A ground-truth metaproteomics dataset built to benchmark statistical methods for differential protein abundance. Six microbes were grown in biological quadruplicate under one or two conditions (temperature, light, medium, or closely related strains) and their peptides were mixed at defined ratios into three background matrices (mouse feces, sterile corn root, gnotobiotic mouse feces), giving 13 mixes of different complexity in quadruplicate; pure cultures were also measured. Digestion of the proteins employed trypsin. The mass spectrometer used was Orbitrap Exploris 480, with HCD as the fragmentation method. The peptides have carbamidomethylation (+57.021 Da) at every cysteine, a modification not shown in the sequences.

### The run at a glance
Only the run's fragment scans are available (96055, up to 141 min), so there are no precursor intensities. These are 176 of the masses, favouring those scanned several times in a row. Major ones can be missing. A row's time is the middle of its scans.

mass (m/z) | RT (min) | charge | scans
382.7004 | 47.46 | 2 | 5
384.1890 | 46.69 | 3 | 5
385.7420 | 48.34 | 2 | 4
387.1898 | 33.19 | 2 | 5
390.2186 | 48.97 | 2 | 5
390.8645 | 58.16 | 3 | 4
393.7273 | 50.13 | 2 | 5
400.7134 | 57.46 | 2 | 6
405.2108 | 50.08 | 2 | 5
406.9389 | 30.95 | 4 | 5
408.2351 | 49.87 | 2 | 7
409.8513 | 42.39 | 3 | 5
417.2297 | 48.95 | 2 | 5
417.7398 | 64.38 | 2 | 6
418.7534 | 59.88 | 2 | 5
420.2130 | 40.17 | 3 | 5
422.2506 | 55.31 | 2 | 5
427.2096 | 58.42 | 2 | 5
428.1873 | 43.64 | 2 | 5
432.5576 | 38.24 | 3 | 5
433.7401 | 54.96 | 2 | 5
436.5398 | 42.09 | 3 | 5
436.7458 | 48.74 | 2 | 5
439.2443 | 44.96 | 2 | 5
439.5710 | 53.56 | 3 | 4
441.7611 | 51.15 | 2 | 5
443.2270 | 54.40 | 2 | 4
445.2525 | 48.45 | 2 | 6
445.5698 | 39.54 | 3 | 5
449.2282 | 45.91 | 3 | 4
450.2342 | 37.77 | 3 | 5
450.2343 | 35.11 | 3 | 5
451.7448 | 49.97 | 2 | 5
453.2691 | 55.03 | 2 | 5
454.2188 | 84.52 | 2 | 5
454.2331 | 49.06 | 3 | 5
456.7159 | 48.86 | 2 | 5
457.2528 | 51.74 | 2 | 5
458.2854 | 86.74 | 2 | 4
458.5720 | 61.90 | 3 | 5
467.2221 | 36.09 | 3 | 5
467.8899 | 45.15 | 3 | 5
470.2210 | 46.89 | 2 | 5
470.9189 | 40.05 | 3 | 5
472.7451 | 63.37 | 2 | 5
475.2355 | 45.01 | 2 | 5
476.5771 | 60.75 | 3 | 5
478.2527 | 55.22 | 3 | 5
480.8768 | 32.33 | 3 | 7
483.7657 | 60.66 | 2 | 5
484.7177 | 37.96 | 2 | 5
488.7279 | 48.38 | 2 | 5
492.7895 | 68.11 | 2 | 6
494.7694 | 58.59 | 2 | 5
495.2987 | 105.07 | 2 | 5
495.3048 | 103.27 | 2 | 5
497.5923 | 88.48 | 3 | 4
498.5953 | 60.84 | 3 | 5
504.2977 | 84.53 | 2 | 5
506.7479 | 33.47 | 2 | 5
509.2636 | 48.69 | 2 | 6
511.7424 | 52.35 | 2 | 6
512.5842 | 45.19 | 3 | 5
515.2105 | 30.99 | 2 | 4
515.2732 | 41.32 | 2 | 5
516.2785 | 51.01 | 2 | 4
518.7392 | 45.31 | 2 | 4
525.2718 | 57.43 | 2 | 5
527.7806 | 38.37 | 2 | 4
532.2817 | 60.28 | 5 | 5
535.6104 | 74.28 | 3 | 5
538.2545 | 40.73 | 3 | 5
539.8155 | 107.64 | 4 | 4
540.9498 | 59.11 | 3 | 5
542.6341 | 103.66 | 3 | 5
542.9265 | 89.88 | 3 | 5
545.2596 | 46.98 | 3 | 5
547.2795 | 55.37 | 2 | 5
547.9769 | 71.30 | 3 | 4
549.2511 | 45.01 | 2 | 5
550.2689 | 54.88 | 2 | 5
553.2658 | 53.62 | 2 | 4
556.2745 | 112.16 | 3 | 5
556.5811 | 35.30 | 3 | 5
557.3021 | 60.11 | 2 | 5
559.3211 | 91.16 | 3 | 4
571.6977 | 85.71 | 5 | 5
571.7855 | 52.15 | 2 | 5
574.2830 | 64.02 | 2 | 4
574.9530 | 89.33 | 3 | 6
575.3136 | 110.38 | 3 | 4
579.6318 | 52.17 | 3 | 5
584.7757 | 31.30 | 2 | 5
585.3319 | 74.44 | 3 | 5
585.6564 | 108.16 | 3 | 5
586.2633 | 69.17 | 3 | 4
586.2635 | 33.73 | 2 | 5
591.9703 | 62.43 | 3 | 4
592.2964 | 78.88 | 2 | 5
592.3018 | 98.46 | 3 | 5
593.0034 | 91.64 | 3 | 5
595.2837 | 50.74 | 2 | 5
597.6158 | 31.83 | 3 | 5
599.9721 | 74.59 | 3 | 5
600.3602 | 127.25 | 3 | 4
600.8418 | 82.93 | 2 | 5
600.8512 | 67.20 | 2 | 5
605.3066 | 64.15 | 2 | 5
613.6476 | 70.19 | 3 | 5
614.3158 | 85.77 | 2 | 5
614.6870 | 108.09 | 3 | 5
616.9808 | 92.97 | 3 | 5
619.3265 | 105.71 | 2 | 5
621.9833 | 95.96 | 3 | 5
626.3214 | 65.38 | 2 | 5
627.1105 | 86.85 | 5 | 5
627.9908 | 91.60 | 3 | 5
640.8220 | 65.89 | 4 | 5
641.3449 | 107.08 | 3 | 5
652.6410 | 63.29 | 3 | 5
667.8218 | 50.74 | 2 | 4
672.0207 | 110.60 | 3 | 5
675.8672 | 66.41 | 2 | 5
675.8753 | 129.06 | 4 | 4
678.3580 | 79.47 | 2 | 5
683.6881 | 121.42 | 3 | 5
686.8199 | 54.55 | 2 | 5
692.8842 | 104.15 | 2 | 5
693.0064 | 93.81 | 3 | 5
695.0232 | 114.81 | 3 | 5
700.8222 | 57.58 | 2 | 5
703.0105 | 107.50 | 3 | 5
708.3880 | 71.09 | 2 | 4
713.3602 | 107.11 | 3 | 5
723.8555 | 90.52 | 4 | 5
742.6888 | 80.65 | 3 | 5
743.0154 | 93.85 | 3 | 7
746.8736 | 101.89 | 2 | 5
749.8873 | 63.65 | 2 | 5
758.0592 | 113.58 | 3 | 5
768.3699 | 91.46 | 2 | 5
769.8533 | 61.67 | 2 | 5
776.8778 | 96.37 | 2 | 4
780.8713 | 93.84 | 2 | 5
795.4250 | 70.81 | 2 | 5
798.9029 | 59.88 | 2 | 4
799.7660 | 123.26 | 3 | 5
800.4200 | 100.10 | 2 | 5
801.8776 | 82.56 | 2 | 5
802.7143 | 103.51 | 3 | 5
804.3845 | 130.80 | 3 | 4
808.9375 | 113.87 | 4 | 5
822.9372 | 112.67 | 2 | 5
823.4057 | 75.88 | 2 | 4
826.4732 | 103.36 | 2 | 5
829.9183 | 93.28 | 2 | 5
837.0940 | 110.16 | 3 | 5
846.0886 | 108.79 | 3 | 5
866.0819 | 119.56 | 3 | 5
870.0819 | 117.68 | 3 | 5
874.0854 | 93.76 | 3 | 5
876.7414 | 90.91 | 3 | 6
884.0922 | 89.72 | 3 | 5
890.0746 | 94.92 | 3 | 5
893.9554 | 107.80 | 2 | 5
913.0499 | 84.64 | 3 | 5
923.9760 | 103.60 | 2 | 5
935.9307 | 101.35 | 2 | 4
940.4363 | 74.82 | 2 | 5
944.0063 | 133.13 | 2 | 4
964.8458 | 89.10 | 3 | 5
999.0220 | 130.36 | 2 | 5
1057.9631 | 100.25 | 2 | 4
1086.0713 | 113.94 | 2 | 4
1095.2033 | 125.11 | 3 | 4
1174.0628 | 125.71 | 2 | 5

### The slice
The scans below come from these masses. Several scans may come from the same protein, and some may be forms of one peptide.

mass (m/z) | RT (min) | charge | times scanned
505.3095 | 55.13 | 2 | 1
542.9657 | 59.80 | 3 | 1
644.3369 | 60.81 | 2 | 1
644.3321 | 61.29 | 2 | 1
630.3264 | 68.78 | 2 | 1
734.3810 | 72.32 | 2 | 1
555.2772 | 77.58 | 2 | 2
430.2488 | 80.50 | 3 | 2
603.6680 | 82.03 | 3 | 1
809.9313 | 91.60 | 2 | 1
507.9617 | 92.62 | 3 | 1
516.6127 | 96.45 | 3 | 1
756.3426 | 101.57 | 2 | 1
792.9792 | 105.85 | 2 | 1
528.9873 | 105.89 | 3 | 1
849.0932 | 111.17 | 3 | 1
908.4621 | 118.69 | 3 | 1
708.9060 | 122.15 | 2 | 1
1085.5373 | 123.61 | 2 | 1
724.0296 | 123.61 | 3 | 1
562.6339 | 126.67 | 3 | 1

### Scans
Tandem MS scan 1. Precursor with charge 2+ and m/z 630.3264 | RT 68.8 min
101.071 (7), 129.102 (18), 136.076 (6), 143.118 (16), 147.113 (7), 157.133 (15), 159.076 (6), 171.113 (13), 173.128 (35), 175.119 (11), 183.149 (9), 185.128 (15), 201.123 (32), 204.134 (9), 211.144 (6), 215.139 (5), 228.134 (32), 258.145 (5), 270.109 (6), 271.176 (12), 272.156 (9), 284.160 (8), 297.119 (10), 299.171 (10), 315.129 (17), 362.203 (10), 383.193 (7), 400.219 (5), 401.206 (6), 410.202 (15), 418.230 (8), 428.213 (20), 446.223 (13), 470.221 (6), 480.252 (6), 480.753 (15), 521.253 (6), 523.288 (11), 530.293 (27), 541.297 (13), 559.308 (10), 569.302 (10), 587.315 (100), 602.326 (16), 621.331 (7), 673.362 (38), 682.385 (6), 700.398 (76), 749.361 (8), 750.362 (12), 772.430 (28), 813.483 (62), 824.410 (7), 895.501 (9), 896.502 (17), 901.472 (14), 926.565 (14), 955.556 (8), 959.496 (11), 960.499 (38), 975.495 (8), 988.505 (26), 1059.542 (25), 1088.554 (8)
Best hit: SLASEVAAENIR - probable
Annotation: 673.362 [y6], 173.128 [a2], 201.123 [b2], 772.430 [y7], 988.505 [y9], 1059.542 [y10], 428.213 [AENI internal], 315.129 [AEN internal], 602.326 [y5], 901.472 [y8], 271.176 [y2-NH3], 175.119 [y1], 297.119 [AEN-H2O internal], 621.331 [precursor-H2O++], 470.221 [b5-H2O], 401.206 [LASE internal]
Likely co-fragmented peptide: GSSTLILGPAGTGK, 2+, precursor 629.85. Ions: 147.113 [y1], 204.134 [y2], 362.203 [y4], 446.223 [b5], 530.293 [y6], 559.308 [b6], 587.315 [y7], 700.398 [y8], 813.483 [y9], 926.565 [y10]

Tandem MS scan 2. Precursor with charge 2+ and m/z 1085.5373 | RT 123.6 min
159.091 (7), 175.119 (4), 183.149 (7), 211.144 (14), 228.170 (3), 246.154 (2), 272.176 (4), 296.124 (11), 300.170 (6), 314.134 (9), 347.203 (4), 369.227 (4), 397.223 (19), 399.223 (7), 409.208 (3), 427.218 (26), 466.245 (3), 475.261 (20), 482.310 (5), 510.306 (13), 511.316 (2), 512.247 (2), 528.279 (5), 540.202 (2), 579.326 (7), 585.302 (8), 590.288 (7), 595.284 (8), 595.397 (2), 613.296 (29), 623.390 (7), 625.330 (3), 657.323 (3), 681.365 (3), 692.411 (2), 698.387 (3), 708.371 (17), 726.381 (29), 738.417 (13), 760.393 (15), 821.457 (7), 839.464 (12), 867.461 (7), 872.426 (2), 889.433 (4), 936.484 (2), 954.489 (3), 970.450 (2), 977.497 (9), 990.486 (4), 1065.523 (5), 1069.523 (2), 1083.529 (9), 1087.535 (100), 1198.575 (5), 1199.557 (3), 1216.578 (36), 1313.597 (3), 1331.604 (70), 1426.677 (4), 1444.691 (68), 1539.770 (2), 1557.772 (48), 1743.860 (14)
Best hit: DTPLWLLDEPTEGLDGATAR - secure
Annotation: 1087.535 [y11], 1331.604 [y13], 1444.691 [y14], 1557.772 [y15], 1216.578 [y12], 726.381 [b6], 613.296 [b5], 427.218 [b4], 475.261 [y5], 397.223 [PLW internal], 708.371 [b6-H2O], 760.393 [y8], 211.144 [PL internal], 1743.860 [y16], 510.306 [PLWL internal], 738.417 [PLWLLD internal], 839.464 [b7], 296.124 [b3-H2O], 1083.529 [b9], 314.134 [b3], 977.497 [y18++], 585.302 [a5], 595.284 [b5-H2O], 399.223 [a4], 183.149 [PL-CO internal], 590.288 [y6], 623.390 [PLWLL internal], 159.091 [immonium W], 821.457 [b7-H2O], 300.170 [LW internal], 1198.575 [y12-H2O], 1065.523 [b9-H2O], 528.279 [WLLD internal], 347.203 [y3], 889.433 [y9], 990.486 [y10], 175.119 [y1], 272.176 [LW-CO internal], 1426.677 [y14-H2O], 409.208 [b4-H2O], 1199.557 [y12-NH3], 698.387 [a6], 1313.597 [y13-H2O], 954.489 [b8], 246.154 [y2], 1069.523 [y11-H2O], 936.484 [b8-H2O], 872.426 [y16++], 1539.770 [y15-H2O]

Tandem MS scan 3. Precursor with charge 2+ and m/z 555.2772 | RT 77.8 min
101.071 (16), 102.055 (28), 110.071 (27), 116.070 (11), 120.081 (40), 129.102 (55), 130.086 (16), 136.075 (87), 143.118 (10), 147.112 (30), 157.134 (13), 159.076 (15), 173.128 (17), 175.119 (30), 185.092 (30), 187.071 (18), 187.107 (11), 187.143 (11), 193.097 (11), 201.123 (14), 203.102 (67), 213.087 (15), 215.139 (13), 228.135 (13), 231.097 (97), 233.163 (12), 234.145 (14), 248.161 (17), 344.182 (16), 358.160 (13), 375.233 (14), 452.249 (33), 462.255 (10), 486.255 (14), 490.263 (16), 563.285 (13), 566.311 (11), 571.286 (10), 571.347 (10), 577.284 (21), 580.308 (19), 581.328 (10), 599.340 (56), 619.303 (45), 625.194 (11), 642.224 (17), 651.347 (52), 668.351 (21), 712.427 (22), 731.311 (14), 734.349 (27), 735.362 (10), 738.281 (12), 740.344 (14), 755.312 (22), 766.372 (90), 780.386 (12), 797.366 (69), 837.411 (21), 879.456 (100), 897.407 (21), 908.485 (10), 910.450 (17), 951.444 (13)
Best hit: TELFEDSLR - secure
Annotation: 879.456 [y7], 231.097 [b2], 766.372 [y6], 203.102 [a2], 619.303 [y5], 120.081 [immonium F], 175.119 [y1], 102.055 [immonium E], 344.182 [b3], 490.263 [y4], 213.087 [b2-H2O], 375.233 [y3]
Likely co-fragmented peptide: KLDEILNGEAQGFTK, 3+, precursor 554.96. Ions: 147.112 [y1], 248.161 [y2], 452.249 [y4], 486.255 [b4], 580.308 [y5], 599.340 [b5], 651.347 [y6], 712.427 [b6], 780.386 [y7], 837.411 [y8]

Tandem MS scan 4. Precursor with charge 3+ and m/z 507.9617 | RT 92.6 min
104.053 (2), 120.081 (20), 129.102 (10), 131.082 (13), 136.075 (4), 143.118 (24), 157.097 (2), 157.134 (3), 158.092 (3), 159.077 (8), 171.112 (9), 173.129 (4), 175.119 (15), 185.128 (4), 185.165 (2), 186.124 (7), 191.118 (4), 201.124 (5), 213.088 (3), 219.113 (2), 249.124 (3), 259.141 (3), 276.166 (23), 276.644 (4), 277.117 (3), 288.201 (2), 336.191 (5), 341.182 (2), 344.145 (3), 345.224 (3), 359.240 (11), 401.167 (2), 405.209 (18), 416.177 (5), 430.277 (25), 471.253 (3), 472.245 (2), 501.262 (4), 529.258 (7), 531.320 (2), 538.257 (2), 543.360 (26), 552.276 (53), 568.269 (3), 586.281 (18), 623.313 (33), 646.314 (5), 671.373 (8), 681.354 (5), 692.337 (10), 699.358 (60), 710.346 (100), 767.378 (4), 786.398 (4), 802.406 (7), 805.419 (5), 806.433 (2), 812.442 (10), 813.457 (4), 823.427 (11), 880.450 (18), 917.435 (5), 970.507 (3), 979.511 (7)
Best hit: LATHDATLGVLAALR - secure
Annotation: 710.346 [b7], 543.360 [y5], 430.277 [y4], 880.450 [b9], 175.119 [y1], 359.240 [y3], 823.427 [b8], 692.337 [b7-H2O], 979.511 [b10], 805.419 [b8-H2O], 185.128 [b2], 157.134 [a2], 158.092 [y1-NH3], 538.257 [b5], 288.201 [y2]
Likely co-fragmented peptide: GLGKDDILSAFETR, 3+, precursor 507.93. Ions: 171.112 [b2], 276.166 [y2], 405.209 [y3], 471.253 [b5], 552.276 [y4], 586.281 [b6], 623.313 [y5]

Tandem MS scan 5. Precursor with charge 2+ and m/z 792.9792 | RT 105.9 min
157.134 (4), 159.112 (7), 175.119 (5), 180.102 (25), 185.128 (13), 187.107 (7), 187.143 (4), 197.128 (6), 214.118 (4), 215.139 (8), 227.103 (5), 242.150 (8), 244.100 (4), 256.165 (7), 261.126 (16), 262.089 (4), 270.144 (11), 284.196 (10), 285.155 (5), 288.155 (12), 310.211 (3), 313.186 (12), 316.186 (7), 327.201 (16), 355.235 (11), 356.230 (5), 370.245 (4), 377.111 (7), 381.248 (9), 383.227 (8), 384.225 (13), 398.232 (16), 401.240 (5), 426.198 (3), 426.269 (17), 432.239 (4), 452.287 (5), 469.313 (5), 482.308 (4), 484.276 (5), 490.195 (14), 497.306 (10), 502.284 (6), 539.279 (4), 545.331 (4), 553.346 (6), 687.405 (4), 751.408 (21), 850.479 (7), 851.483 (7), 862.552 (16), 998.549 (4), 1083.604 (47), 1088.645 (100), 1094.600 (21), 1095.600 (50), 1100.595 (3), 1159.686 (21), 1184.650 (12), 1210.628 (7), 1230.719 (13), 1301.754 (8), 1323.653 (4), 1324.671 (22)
Best hit: LAVAAAPEPLVAPLPR - secure
Annotation: 1088.645 [y10], 1159.686 [y11], 426.269 [b5], 862.552 [y8], 185.128 [b2], 1230.719 [y12], 313.186 [AVAA internal], 355.235 [b4], 497.306 [b6], 284.196 [b3], 381.248 [PLVA internal], 242.150 [AVA internal], 1301.754 [y13], 553.346 [y5], 469.313 [a6], 175.119 [y1], 482.308 [y4], 214.118 [AAA internal], 157.134 [a2], 310.211 [PLV internal]
Likely co-fragmented peptide: IM[+15.9949]NDPFVGSLTFAR, 2+, precursor 792.40. Ions: 261.126 [b2], 490.195 [b4], 751.408 [y7], 850.479 [y8], 1094.600 [y10]

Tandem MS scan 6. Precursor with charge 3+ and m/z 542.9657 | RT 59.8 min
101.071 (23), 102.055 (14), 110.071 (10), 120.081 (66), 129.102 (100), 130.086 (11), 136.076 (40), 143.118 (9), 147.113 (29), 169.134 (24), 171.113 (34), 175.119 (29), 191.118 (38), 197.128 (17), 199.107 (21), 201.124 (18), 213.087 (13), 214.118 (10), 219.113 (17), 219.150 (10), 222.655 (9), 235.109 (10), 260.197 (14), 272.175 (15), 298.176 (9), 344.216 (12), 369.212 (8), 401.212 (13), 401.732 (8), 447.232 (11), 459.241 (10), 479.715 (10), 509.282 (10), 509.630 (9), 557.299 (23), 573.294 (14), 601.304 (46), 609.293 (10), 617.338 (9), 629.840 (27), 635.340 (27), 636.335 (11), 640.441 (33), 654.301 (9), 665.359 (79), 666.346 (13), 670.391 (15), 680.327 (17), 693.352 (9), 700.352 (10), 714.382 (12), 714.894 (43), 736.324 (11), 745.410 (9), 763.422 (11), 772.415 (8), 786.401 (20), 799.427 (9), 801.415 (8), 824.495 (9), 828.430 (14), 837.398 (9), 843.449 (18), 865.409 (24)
Best hit: TPVALIDDDKDLRR - secure
Annotation: 665.359 [y11++], 714.894 [y12++], 171.113 [a2], 175.119 [y1], 629.840 [y10++], 199.107 [b2], 573.294 [y9++], 344.216 [y5++], 763.422 [y13++], 509.282 [y13+++], 459.241 [y7++], 222.655 [y3++], 298.176 [b3], 401.732 [y6++], 369.212 [b4]

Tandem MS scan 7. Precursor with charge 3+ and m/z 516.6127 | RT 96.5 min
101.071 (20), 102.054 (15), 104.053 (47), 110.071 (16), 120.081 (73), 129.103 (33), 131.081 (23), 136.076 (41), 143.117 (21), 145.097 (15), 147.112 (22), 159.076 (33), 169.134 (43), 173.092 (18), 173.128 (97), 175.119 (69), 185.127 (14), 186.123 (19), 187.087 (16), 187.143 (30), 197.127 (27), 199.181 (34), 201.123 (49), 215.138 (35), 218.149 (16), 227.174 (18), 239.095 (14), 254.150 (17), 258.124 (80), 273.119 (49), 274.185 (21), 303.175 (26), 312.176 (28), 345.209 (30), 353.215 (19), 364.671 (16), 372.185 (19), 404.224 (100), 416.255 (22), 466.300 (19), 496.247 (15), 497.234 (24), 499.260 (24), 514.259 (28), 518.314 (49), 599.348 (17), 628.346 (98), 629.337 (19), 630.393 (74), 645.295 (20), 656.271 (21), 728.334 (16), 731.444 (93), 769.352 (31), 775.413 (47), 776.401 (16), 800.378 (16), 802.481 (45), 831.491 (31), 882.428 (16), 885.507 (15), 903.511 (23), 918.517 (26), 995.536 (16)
Best hit: TGNVAAMTATLLTQR - secure
Annotation: 404.224 [y3], 731.444 [y6], 630.393 [y5], 175.119 [y1], 273.119 [b3], 104.053 [immonium M], 802.481 [y7], 159.076 [b2], 514.259 [b6], 303.175 [y2], 497.234 [b6-NH3], 131.081 [a2], 903.511 [y8], 101.071 [immonium Q], 645.295 [b7], 372.185 [b4], 728.334 [b8-H2O], 885.507 [y8-H2O], 496.247 [b6-H2O]

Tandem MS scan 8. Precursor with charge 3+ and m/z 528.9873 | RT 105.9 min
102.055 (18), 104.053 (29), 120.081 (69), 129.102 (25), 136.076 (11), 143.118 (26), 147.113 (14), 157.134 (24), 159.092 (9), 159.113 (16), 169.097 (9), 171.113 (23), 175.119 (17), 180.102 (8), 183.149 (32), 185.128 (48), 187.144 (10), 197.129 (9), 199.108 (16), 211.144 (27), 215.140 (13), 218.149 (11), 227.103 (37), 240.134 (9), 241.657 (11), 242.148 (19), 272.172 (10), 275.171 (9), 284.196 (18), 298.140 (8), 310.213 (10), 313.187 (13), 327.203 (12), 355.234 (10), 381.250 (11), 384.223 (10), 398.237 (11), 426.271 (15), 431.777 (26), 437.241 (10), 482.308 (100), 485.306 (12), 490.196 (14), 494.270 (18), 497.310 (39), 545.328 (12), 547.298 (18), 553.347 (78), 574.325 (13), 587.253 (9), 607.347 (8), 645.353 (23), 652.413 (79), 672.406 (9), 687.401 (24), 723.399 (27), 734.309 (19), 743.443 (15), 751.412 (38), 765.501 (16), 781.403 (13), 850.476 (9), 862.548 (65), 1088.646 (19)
Same neutral mass as scan 5, in a different charge state and at about the same time. The peaks in common include that scan's b4, b5, b6, y1, y4, y5, y8 and y10.
Best hit: LAVAAAPEPLVAPLPR - secure
Annotation: 482.308 [y4], 652.413 [y6], 553.347 [y5], 862.548 [y8], 185.128 [b2], 497.310 [b6], 227.103 [PE internal], 183.149 [PL-CO internal], 723.399 [b8], 211.144 [PL internal], 431.777 [y8++], 143.118 [AV-CO internal], 157.134 [a2], 171.113 [AV internal], 242.148 [AVA internal], 1088.646 [y10], 284.196 [b3], 102.055 [immonium E], 175.119 [y1], 765.501 [y7], 199.108 [PE-CO internal], 426.271 [b5], 313.187 [AVAA internal], 381.250 [PLVA internal], 241.657 [y4++], 437.241 [PEPL internal], 310.213 [PLV internal], 355.234 [b4], 272.172 [y2], 169.097 [AP internal], 240.134 [AAP internal], 607.347 [y12-NH3++], 298.140 [APE internal]
Likely co-fragmented peptide: IM[+15.9949]NDPFVGSLTFAR, 3+, precursor 528.60. Ions: 490.196 [b4], 494.270 [y4], 587.253 [b5], 751.412 [y7], 850.476 [y8]

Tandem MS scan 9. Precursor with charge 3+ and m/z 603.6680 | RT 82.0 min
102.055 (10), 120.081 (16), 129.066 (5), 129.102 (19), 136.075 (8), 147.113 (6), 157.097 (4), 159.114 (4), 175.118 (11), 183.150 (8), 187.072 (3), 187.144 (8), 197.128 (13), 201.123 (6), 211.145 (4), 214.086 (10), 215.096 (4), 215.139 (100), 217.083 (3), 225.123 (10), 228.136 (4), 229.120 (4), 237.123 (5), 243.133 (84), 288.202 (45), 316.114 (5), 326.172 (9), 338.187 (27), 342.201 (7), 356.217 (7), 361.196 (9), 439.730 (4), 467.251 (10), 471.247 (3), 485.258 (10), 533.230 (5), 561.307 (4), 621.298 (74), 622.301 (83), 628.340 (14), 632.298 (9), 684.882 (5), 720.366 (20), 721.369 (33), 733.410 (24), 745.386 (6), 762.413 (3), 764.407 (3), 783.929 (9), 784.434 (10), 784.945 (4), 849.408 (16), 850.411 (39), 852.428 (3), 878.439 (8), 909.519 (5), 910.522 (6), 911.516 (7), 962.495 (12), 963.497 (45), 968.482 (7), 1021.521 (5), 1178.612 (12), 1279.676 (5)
Best hit: EITPLGTNEVRPVDLR - probable
Annotation: 215.139 [a2], 243.133 [b2], 288.202 [y2], 733.410 [y13++], 628.340 [y11++], 175.118 [y1], 225.123 [b2-H2O], 784.434 [y14++ isotope], 102.055 [a1], 326.172 [b3-H2O], 783.929 [y14++], 684.882 [y12++]
Likely co-fragmented peptide: EILEVPADYR, 2+, precursor 602.81. Ions: 356.217 [b3], 485.258 [b4], 621.298 [y5], 720.366 [y6], 849.408 [y7], 962.495 [y8]

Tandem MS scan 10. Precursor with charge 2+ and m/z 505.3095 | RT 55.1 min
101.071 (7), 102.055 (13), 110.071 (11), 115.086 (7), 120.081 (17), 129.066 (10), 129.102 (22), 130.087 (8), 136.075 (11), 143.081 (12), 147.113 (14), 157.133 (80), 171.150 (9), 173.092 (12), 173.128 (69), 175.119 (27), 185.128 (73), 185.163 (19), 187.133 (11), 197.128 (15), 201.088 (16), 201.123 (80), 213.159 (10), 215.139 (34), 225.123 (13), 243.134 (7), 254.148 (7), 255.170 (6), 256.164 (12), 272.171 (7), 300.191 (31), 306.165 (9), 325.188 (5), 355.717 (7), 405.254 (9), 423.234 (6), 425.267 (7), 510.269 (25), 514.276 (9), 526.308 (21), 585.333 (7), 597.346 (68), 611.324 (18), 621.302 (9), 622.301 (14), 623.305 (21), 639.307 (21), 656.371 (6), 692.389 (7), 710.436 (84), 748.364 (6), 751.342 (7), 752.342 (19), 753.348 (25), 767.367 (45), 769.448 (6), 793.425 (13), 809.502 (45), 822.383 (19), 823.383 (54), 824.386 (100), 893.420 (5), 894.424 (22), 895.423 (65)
Best hit: SLVIATHIR - secure
Annotation: 710.436 [y6], 201.123 [b2], 173.128 [a2], 597.346 [y5], 809.502 [y7], 300.191 [b3], 175.119 [y1], 526.308 [y4], 110.071 [immonium H], 405.254 [y7++], 355.717 [y6++], 425.267 [y3]
Likely co-fragmented peptide: ELGAESTFR, 2+, precursor 505.25. Ions: 243.134 [b2], 423.234 [y3], 510.269 [y4], 639.307 [y5], 767.367 [y7]

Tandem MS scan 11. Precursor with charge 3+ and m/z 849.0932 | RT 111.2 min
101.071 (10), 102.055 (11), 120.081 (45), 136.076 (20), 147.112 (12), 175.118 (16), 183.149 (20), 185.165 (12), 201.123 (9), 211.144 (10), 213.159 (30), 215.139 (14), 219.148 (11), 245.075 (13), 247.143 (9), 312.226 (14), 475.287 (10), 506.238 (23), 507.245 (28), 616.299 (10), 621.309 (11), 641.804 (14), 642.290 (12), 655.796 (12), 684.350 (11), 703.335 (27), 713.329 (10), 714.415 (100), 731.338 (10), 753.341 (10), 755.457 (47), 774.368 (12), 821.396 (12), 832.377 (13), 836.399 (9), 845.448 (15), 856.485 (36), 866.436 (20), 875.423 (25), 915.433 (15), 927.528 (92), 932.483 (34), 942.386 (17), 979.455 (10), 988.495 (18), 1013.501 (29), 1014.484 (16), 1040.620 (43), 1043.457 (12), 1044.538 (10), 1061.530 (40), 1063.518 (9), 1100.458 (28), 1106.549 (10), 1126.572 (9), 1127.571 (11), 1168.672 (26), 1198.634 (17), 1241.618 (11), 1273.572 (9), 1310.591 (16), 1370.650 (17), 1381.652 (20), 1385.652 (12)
Best hit: IEHASGGTLFLDEIESMPAATQVK with an M+1 precursor - secure
Annotation: 714.415 [y7], 120.081 [immonium F], 1061.530 [y10], 932.483 [y9], 1013.501 [b10], 866.436 [b9], 1370.650 [b13], 845.448 [y8], 215.139 [a2], 147.112 [y1], 1241.618 [b12], 102.055 [immonium E], 1127.571 [b11 isotope], 621.309 [b12++], 475.287 [y4], 753.341 [b8], 101.071 [immonium Q], 1126.572 [b11]

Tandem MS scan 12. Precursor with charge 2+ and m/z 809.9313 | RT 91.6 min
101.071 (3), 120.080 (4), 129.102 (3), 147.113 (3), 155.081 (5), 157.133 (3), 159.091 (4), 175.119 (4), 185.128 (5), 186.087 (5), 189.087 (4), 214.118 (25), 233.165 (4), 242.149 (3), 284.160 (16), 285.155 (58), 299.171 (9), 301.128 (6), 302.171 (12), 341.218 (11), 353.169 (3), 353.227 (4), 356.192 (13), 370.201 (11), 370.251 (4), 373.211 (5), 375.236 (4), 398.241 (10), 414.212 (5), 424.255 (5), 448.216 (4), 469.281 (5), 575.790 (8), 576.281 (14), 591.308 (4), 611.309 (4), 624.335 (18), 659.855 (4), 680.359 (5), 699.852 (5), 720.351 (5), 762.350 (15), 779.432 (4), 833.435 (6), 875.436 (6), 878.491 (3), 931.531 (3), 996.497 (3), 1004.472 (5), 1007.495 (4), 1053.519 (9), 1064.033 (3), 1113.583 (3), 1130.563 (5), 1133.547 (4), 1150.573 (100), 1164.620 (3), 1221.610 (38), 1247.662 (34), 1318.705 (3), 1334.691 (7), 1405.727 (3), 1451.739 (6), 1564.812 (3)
Best hit: VNAIAPGYIETDLSR - probable
Annotation: 1150.573 [y10], 285.155 [b3], 1221.610 [y11], 214.118 [b2], 398.241 [b4], 299.171 [NAI internal], 1053.519 [y9], 575.790 [y10++], 1334.691 [y12], 833.435 [y7], 469.281 [b5], 185.128 [AI internal], 155.081 [PG internal], 720.351 [y6], 186.087 [NA internal], 611.309 [y11++], 175.119 [y1], 375.236 [y3], 1133.547 [y10-NH3], 591.308 [y5], 1405.727 [y13], 157.133 [AI-CO internal], 996.497 [y8]

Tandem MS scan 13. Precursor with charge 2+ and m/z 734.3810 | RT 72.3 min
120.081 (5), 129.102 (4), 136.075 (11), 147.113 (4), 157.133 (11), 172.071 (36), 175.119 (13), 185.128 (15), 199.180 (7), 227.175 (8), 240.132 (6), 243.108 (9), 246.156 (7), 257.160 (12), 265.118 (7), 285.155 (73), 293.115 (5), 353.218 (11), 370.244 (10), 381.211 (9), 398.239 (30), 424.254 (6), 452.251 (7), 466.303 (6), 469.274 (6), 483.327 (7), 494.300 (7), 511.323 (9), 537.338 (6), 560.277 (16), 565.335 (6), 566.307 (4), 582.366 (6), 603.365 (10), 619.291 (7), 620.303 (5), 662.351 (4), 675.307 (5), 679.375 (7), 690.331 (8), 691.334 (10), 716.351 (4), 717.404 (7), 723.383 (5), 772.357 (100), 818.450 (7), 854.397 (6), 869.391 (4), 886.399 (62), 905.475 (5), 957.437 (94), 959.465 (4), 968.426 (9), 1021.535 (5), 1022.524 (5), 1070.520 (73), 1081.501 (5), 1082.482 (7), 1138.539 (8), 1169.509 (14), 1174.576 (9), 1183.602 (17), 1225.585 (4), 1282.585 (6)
Best hit: GNLLLANPDANEAR - secure
Annotation: 772.357 [y7], 957.437 [y9], 1070.520 [y10], 285.155 [b3], 886.399 [y8], 172.071 [b2], 398.239 [b4], 1183.602 [y11], 560.277 [y5], 185.128 [LA internal], 175.119 [y1], 257.160 [a3], 157.133 [LA-CO internal], 370.244 [a4], 381.211 [b4-NH3], 511.323 [b5], 227.175 [LL internal], 246.156 [y2], 483.327 [a5], 494.300 [b5-NH3], 679.375 [b7-NH3], 199.180 [LL-CO internal], 565.335 [b6-NH3], 582.366 [b6], 675.307 [y6]

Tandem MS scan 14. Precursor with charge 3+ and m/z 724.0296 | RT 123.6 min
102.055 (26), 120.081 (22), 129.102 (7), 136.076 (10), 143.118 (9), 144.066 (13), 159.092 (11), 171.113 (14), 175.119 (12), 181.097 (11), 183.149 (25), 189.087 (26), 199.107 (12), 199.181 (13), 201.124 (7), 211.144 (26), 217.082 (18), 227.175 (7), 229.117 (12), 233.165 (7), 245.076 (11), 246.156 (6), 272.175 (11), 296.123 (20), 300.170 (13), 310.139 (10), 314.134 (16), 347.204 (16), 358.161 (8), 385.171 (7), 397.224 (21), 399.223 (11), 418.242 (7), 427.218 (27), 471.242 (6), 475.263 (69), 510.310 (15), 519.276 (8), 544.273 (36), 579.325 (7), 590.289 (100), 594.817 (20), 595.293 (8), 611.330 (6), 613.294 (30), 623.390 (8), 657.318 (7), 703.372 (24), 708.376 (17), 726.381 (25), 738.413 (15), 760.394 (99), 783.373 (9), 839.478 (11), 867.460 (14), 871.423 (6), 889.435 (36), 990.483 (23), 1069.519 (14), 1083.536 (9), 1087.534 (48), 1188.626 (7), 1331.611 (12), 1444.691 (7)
Same neutral mass as scan 2, at another charge and at about the same time. Shared peaks include scan 2's y5, y6, y8, y9, y10, y11, y13 and y14.
Best hit: DTPLWLLDEPTEGLDGATAR - secure
Annotation: 590.289 [y6], 760.394 [y8], 475.263 [y5], 1087.534 [y11], 544.273 [y11++], 889.435 [y9], 613.294 [b5], 427.218 [b4], 102.055 [immonium E], 211.144 [PL internal], 189.087 [a2], 183.149 [PL-CO internal], 726.381 [b6], 703.372 [y7], 990.483 [y10], 397.224 [PLW internal], 296.123 [b3-H2O], 217.082 [b2], 708.376 [b6-H2O], 347.204 [y3], 314.134 [b3], 738.413 [PLWLLD internal], 510.310 [PLWL internal], 171.113 [GL internal], 1069.519 [y11-H2O], 199.181 [LL-CO internal], 300.170 [LW internal], 175.119 [y1], 229.117 [LD internal], 199.107 [TP internal], 1331.611 [y13], 181.097 [TP-H2O internal], 159.092 [immonium W], 272.175 [LW-CO internal], 399.223 [a4], 245.076 [DE internal], 1083.536 [b9], 143.118 [GL-CO internal], 623.390 [PLWLL internal], 595.293 [b5-H2O], 358.161 [LDE internal], 201.124 [LD-CO internal], 385.171 [PTEG internal], 227.175 [LL internal], 418.242 [y4], 1444.691 [y14], 471.242 [LLDE internal], 871.423 [y9-H2O], 246.156 [y2]

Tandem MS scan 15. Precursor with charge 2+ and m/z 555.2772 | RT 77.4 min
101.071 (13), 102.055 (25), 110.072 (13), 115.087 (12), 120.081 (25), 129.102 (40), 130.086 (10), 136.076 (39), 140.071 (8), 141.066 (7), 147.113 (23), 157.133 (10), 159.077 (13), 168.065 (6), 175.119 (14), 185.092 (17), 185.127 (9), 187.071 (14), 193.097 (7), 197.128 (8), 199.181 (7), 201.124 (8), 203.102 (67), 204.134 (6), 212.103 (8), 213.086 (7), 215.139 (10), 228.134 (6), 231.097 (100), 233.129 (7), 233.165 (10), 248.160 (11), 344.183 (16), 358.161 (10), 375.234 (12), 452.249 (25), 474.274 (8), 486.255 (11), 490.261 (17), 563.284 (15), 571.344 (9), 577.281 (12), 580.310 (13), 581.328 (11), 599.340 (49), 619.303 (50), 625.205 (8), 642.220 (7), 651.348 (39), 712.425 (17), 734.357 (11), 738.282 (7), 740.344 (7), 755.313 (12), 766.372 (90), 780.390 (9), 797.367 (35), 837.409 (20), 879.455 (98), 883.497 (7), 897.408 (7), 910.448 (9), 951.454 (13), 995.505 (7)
The same precursor as scan 3 and at about the same time. The peaks in common include scan 3's b2, b3, y1, y3, y4, y5, y6 and y7.
Best hit: TELFEDSLR - secure
Annotation: 231.097 [b2], 879.455 [y7], 766.372 [y6], 203.102 [a2], 619.303 [y5], 120.081 [immonium F], 102.055 [immonium E], 490.261 [y4], 344.183 [b3], 175.119 [y1], 375.234 [y3], 201.124 [SL internal], 213.086 [b2-H2O]
Likely co-fragmented peptide: KLDEILNGEAQGFTK, 3+, precursor 554.96. Ions: 147.113 [y1], 248.160 [y2], 452.249 [y4], 486.255 [b4], 580.310 [y5], 599.340 [b5], 651.348 [y6], 712.425 [b6], 780.390 [y7], 837.409 [y8], 951.454 [y9]

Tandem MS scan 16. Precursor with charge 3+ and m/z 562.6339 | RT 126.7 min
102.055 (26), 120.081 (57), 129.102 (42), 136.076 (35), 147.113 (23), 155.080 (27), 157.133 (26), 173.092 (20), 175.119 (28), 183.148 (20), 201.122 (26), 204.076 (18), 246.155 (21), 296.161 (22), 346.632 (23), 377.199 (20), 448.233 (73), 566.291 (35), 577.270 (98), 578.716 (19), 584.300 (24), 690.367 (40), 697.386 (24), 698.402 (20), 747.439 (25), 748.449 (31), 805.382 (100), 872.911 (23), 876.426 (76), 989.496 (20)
Best hit: EALAAAGLLADIEAMAR - secure
Annotation: 805.382 [y7], 577.270 [y5], 876.426 [y8], 448.233 [y4], 690.367 [y6], 566.291 [b7-H2O], 175.119 [y1], 102.055 [a1], 697.386 [b8], 584.300 [b7], 296.161 [b3-H2O], 246.155 [y2], 377.199 [y3], 173.092 [a2], 989.496 [y9]

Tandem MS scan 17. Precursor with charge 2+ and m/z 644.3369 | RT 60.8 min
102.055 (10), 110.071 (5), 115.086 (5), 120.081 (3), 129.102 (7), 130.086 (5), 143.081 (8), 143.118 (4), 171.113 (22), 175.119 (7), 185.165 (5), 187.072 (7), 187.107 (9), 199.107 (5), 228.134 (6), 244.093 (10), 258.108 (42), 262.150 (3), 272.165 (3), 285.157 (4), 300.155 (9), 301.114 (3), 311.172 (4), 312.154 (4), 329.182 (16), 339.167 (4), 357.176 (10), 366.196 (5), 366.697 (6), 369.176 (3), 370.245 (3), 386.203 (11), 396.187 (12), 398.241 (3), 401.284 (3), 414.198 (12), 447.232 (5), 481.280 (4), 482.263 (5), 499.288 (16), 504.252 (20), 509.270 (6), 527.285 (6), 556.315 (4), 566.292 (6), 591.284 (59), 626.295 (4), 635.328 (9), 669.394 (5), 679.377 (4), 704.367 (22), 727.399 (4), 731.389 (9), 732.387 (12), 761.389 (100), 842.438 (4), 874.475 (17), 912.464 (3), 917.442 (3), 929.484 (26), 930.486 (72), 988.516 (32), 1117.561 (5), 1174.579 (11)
Best hit: LGEGGLGLSGGQSR - secure
Annotation: 761.389 [y8], 591.284 [y6], 988.516 [y11], 171.113 [b2], 704.367 [y7], 504.252 [y5], 874.475 [y9], 329.182 [a4], 499.288 [a6], 396.187 [b5-H2O], 414.198 [b5], 386.203 [a5], 1174.579 [y13], 357.176 [b4], 102.055 [immonium E], 244.093 [GEG internal], 300.155 [b3], 635.328 [precursor-H2O++], 187.072 [GE internal], 175.119 [y1], 566.292 [b7-H2O], 509.270 [b6-H2O], 527.285 [b6], 228.134 [GGL internal], 1117.561 [y12], 447.232 [y4], 143.118 [a2], 679.377 [b8-H2O], 285.157 [GGLG internal], 339.167 [b4-H2O], 301.114 [GEGG internal], 262.150 [y2]

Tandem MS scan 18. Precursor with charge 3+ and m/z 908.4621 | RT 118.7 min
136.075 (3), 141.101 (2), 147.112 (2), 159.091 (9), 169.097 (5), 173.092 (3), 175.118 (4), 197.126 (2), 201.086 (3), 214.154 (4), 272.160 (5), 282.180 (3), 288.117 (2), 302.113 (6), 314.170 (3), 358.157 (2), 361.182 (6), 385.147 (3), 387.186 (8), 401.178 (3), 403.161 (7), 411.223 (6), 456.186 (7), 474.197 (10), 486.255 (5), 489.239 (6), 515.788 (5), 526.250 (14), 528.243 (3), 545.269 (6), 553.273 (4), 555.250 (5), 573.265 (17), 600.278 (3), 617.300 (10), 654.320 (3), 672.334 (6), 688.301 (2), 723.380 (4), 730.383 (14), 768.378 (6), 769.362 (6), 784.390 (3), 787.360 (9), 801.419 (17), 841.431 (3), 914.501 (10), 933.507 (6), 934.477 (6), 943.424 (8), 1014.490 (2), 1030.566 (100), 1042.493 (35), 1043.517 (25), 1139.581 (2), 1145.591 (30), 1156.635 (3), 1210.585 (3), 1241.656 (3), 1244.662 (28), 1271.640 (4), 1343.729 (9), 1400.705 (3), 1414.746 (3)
Best hit: VSAFHENSAVPALEDIELALQQGER - secure
Annotation: 1042.493 [b10], 801.419 [y7], 526.250 [PALED internal], 730.383 [y6], 617.300 [y5], 914.501 [y8], 943.424 [b9], 411.223 [PALE internal], 489.239 [y4], 361.182 [y3], 169.097 [b2-H2O], 175.118 [y1], 314.170 [ALE internal], 282.180 [PAL internal], 1400.705 [y12], 784.390 [y7-NH3], 1210.585 [b12], 841.431 [y15++], 1156.635 [y10], 600.278 [y5-NH3]
Likely co-fragmented peptide: WDTAVVDPPLGISSFGR, 2+, precursor 908.97. Ions: 302.113 [b2], 403.161 [b3], 474.197 [b4], 553.273 [y5], 573.265 [b5], 672.334 [b6], 723.380 [y7], 787.360 [b7], 933.507 [y9], 1030.566 [y10], 1145.591 [y11], 1244.662 [y12], 1343.729 [y13]

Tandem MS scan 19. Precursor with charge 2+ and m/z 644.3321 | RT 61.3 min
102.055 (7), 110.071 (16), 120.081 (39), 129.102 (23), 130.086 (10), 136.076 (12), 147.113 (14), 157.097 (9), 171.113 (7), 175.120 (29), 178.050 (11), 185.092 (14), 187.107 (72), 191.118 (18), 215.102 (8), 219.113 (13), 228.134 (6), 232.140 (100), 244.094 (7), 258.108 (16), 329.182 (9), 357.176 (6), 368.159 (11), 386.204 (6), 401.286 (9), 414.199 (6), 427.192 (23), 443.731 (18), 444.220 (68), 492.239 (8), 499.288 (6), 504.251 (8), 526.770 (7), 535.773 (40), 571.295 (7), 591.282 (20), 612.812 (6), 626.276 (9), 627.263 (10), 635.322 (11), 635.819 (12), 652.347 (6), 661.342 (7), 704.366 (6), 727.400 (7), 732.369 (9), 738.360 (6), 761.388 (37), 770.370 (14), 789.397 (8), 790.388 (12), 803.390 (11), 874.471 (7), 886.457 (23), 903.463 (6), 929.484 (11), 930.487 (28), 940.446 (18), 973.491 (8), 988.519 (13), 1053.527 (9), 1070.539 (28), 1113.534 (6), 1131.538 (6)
The same precursor as scan 17 and at about the same time. Shared peaks include that scan's b5, y1, y5, y6, y7, y8, y9 and y11.
Best hit: LGEGGLGLSGGQSR - probable
Annotation: 761.388 [y8], 175.120 [y1], 591.282 [y6], 988.519 [y11], 635.819 [precursor-NH3++], 329.182 [a4], 504.251 [y5], 874.471 [y9], 171.113 [b2], 102.055 [immonium E], 704.366 [y7], 414.199 [b5], 357.176 [b4], 386.204 [a5]

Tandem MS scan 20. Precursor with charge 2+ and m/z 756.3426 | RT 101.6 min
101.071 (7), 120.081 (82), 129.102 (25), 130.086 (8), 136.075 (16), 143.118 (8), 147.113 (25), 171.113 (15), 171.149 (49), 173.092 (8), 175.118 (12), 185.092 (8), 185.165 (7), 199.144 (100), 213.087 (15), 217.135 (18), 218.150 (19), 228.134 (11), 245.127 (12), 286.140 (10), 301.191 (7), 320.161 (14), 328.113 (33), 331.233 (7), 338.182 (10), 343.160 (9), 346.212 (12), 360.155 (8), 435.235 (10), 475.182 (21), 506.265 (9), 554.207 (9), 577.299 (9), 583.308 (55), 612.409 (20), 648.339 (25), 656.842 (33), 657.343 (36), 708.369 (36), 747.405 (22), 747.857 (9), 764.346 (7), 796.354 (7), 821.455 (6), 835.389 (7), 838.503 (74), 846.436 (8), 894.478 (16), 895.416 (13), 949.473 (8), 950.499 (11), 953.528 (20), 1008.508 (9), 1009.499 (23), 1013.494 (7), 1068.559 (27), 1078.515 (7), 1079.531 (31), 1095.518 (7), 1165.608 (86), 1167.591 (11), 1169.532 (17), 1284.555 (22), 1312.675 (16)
Best hit: AGVDCDFVAADLMK - secure
Annotation: 120.081 [immonium F], 648.339 [y6], 129.102 [y1-H2O], 147.113 [y1], 1009.499 [y9], 747.405 [y7], 1284.555 [y11], 1169.532 [y10], 894.478 [y8], 228.134 [b3], 343.160 [b4], 506.265 [y4], 577.299 [y5], 360.155 [DLM internal], 130.086 [y1-NH3], 101.071 [a2]
Likely co-fragmented peptide: VVFPDDPEPIAIAK, 2+, precursor 755.91. Ions: 199.144 [b2], 218.150 [y2], 331.233 [y3], 346.212 [b3], 612.409 [y6], 838.503 [y8], 953.528 [y9], 1068.559 [y10], 1165.608 [y11], 1312.675 [y12]

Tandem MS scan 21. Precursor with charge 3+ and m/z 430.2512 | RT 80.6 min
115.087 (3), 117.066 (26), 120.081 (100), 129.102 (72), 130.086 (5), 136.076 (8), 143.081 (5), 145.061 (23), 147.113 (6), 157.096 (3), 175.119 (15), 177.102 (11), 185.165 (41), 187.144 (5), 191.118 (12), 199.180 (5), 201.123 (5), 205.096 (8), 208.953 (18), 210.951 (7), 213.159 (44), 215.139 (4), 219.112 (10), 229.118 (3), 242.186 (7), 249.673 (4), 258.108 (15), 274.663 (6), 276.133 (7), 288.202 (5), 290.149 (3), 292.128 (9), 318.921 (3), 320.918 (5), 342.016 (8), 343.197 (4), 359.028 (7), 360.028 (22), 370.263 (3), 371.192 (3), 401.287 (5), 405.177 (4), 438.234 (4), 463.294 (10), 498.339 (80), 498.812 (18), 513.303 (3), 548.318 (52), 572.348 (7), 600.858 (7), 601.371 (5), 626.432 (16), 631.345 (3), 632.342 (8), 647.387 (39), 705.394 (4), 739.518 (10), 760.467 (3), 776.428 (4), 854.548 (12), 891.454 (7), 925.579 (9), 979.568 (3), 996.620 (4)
Best hit: SGFAADLKPILR with an M+1 precursor - secure
Annotation: 120.081 [immonium F], 498.339 [y4], 548.318 [b11-H2O++], 117.066 [a2], 145.061 [b2], 498.812 [y9++], 626.432 [y5], 175.119 [y1], 258.108 [AAD internal], 854.548 [y7], 191.118 [FA-CO internal], 177.102 [GF-CO internal], 219.112 [FA internal], 463.294 [y8++], 739.518 [y6], 925.579 [y8], 292.128 [b3], 205.096 [GF internal], 572.348 [y10++], 242.186 [LK internal], 276.133 [GFA internal], 600.858 [y11++], 201.123 [DL-CO internal], 401.287 [y3], 288.202 [y2], 143.081 [AA internal], 405.177 [FAAD internal], 249.673 [y4++], 996.620 [y9], 115.087 [AA-CO internal], 229.118 [DL internal], 371.192 [AADL internal], 290.149 [FAA internal], 370.263 [y6++]

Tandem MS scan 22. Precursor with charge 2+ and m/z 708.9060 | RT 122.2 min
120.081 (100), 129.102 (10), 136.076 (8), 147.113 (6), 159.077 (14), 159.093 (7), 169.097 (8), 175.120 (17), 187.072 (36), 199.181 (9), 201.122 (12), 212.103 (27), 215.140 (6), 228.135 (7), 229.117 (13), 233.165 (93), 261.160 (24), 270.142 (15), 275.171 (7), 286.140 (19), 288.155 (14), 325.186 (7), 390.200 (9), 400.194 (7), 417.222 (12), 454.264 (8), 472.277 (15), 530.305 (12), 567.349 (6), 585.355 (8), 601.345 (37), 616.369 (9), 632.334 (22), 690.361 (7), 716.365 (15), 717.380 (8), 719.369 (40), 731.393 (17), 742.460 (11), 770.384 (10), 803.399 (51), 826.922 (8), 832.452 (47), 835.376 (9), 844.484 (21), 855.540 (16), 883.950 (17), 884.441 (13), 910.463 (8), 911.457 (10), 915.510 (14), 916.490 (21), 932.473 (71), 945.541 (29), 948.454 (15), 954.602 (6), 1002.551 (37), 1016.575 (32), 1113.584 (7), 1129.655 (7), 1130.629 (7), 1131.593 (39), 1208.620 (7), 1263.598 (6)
Best hit: SSLLALLSGELSAR - secure
Annotation: 832.452 [y8], 719.369 [y7], 1016.575 [y10], 945.541 [y9], 632.334 [y6], 175.120 [y1], 270.142 [b3-H2O], 472.277 [b5], 288.155 [b3], 454.264 [b5-H2O], 585.355 [b6], 1129.655 [y11], 567.349 [b6-H2O]
Likely co-fragmented peptide: DAVESALDLLDAGK, 2+, precursor 708.86. Ions: 147.113 [y1], 187.072 [b2], 275.171 [y3], 286.140 [b3], 390.200 [y4], 616.369 [y6], 731.393 [y7], 915.510 [y9], 1002.551 [y10], 1131.593 [y11]

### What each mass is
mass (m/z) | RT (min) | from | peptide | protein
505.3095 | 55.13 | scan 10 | SLVIATHIR | Cytochrome bd-related ABC transport ATP-binding protein (Q1M8G5)
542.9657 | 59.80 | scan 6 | TPVALIDDDKDLRR | dctD
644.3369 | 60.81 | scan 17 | LGEGGLGLSGGQSR | Cytochrome bd-related ABC transport ATP-binding protein (Q1M8G5)
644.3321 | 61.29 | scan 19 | LGEGGLGLSGGQSR | Cytochrome bd-related ABC transport ATP-binding protein (Q1M8G5)
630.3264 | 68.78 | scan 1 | SLASEVAAENIR | Lipid biosynthesis 3-oxoacyl-[acyl-carrier-protein] reductase (Q1M747)
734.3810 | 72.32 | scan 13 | GNLLLANPDANEAR | Cytochrome bd-related ABC transport ATP-binding protein (Q1M8G5)
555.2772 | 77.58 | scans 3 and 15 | TELFEDSLR | Cytochrome bd-related ABC transport ATP-binding protein (Q1M8G5)
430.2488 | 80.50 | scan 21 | SGFAADLKPILR with an M+1 precursor | Cytochrome bd-related ABC transport ATP-binding protein (Q1M8G5)
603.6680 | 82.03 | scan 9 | EITPLGTNEVRPVDLR | dctD
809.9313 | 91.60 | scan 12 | VNAIAPGYIETDLSR | Lipid biosynthesis 3-oxoacyl-[acyl-carrier-protein] reductase (Q1M747)
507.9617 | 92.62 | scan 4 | LATHDATLGVLAALR | Cytochrome bd-related ABC transport ATP-binding protein (Q1M8G5)
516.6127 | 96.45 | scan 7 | TGNVAAMTATLLTQR | Cytochrome bd-related ABC transport ATP-binding protein (Q1M8G5)
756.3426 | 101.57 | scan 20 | AGVDCDFVAADLMK | Lipid biosynthesis 3-oxoacyl-[acyl-carrier-protein] reductase (Q1M747)
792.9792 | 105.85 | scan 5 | LAVAAAPEPLVAPLPR | Cytochrome bd-related ABC transport ATP-binding protein (Q1M8G5)
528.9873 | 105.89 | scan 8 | LAVAAAPEPLVAPLPR | Cytochrome bd-related ABC transport ATP-binding protein (Q1M8G5)
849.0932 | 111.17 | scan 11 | IEHASGGTLFLDEIESMPAATQVK with an M+1 precursor | dctD
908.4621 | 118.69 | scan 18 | VSAFHENSAVPALEDIELALQQGER | Cytochrome bd-related ABC transport ATP-binding protein (Q1M8G5)
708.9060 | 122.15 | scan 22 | SSLLALLSGELSAR | Cytochrome bd-related ABC transport ATP-binding protein (Q1M8G5)
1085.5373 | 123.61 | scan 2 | DTPLWLLDEPTEGLDGATAR | Cytochrome bd-related ABC transport ATP-binding protein (Q1M8G5)
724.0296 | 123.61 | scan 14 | DTPLWLLDEPTEGLDGATAR | Cytochrome bd-related ABC transport ATP-binding protein (Q1M8G5)
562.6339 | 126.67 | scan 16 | EALAAAGLLADIEAMAR | Cytochrome bd-related ABC transport ATP-binding protein (Q1M8G5)

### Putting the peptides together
- Scans 1, 12 and 20: 3 peptides of Lipid biosynthesis 3-oxoacyl-[acyl-carrier-protein] reductase (pRL100460, Q1M747, Rhizobium johnstonii). These scans cover residues 55-68 and 172-198 of its 254 residues.
- Scans 2, 3, 4, 5, 7, 8, 10, 13, 14, 15, 16, 17, 18, 19, 21 and 22: 12 peptides of Cytochrome bd-related ABC transport ATP-binding protein (pRL90277, Q1M8G5, Rhizobium johnstonii). These scans cover residues 2-13, 88-102, 324-339, 347-371, 383-434, 437-453, 459-472, 483-502 and 516-524 of its 562 residues.
- Scans 6, 9 and 11: 3 peptides of C4-dicarboxylate transport transcriptional regulatory protein DctD (dctD, Q1MDR3, Rhizobium johnstonii). These scans cover residues 5-18, 233-256 and 265-280 of its 448 residues.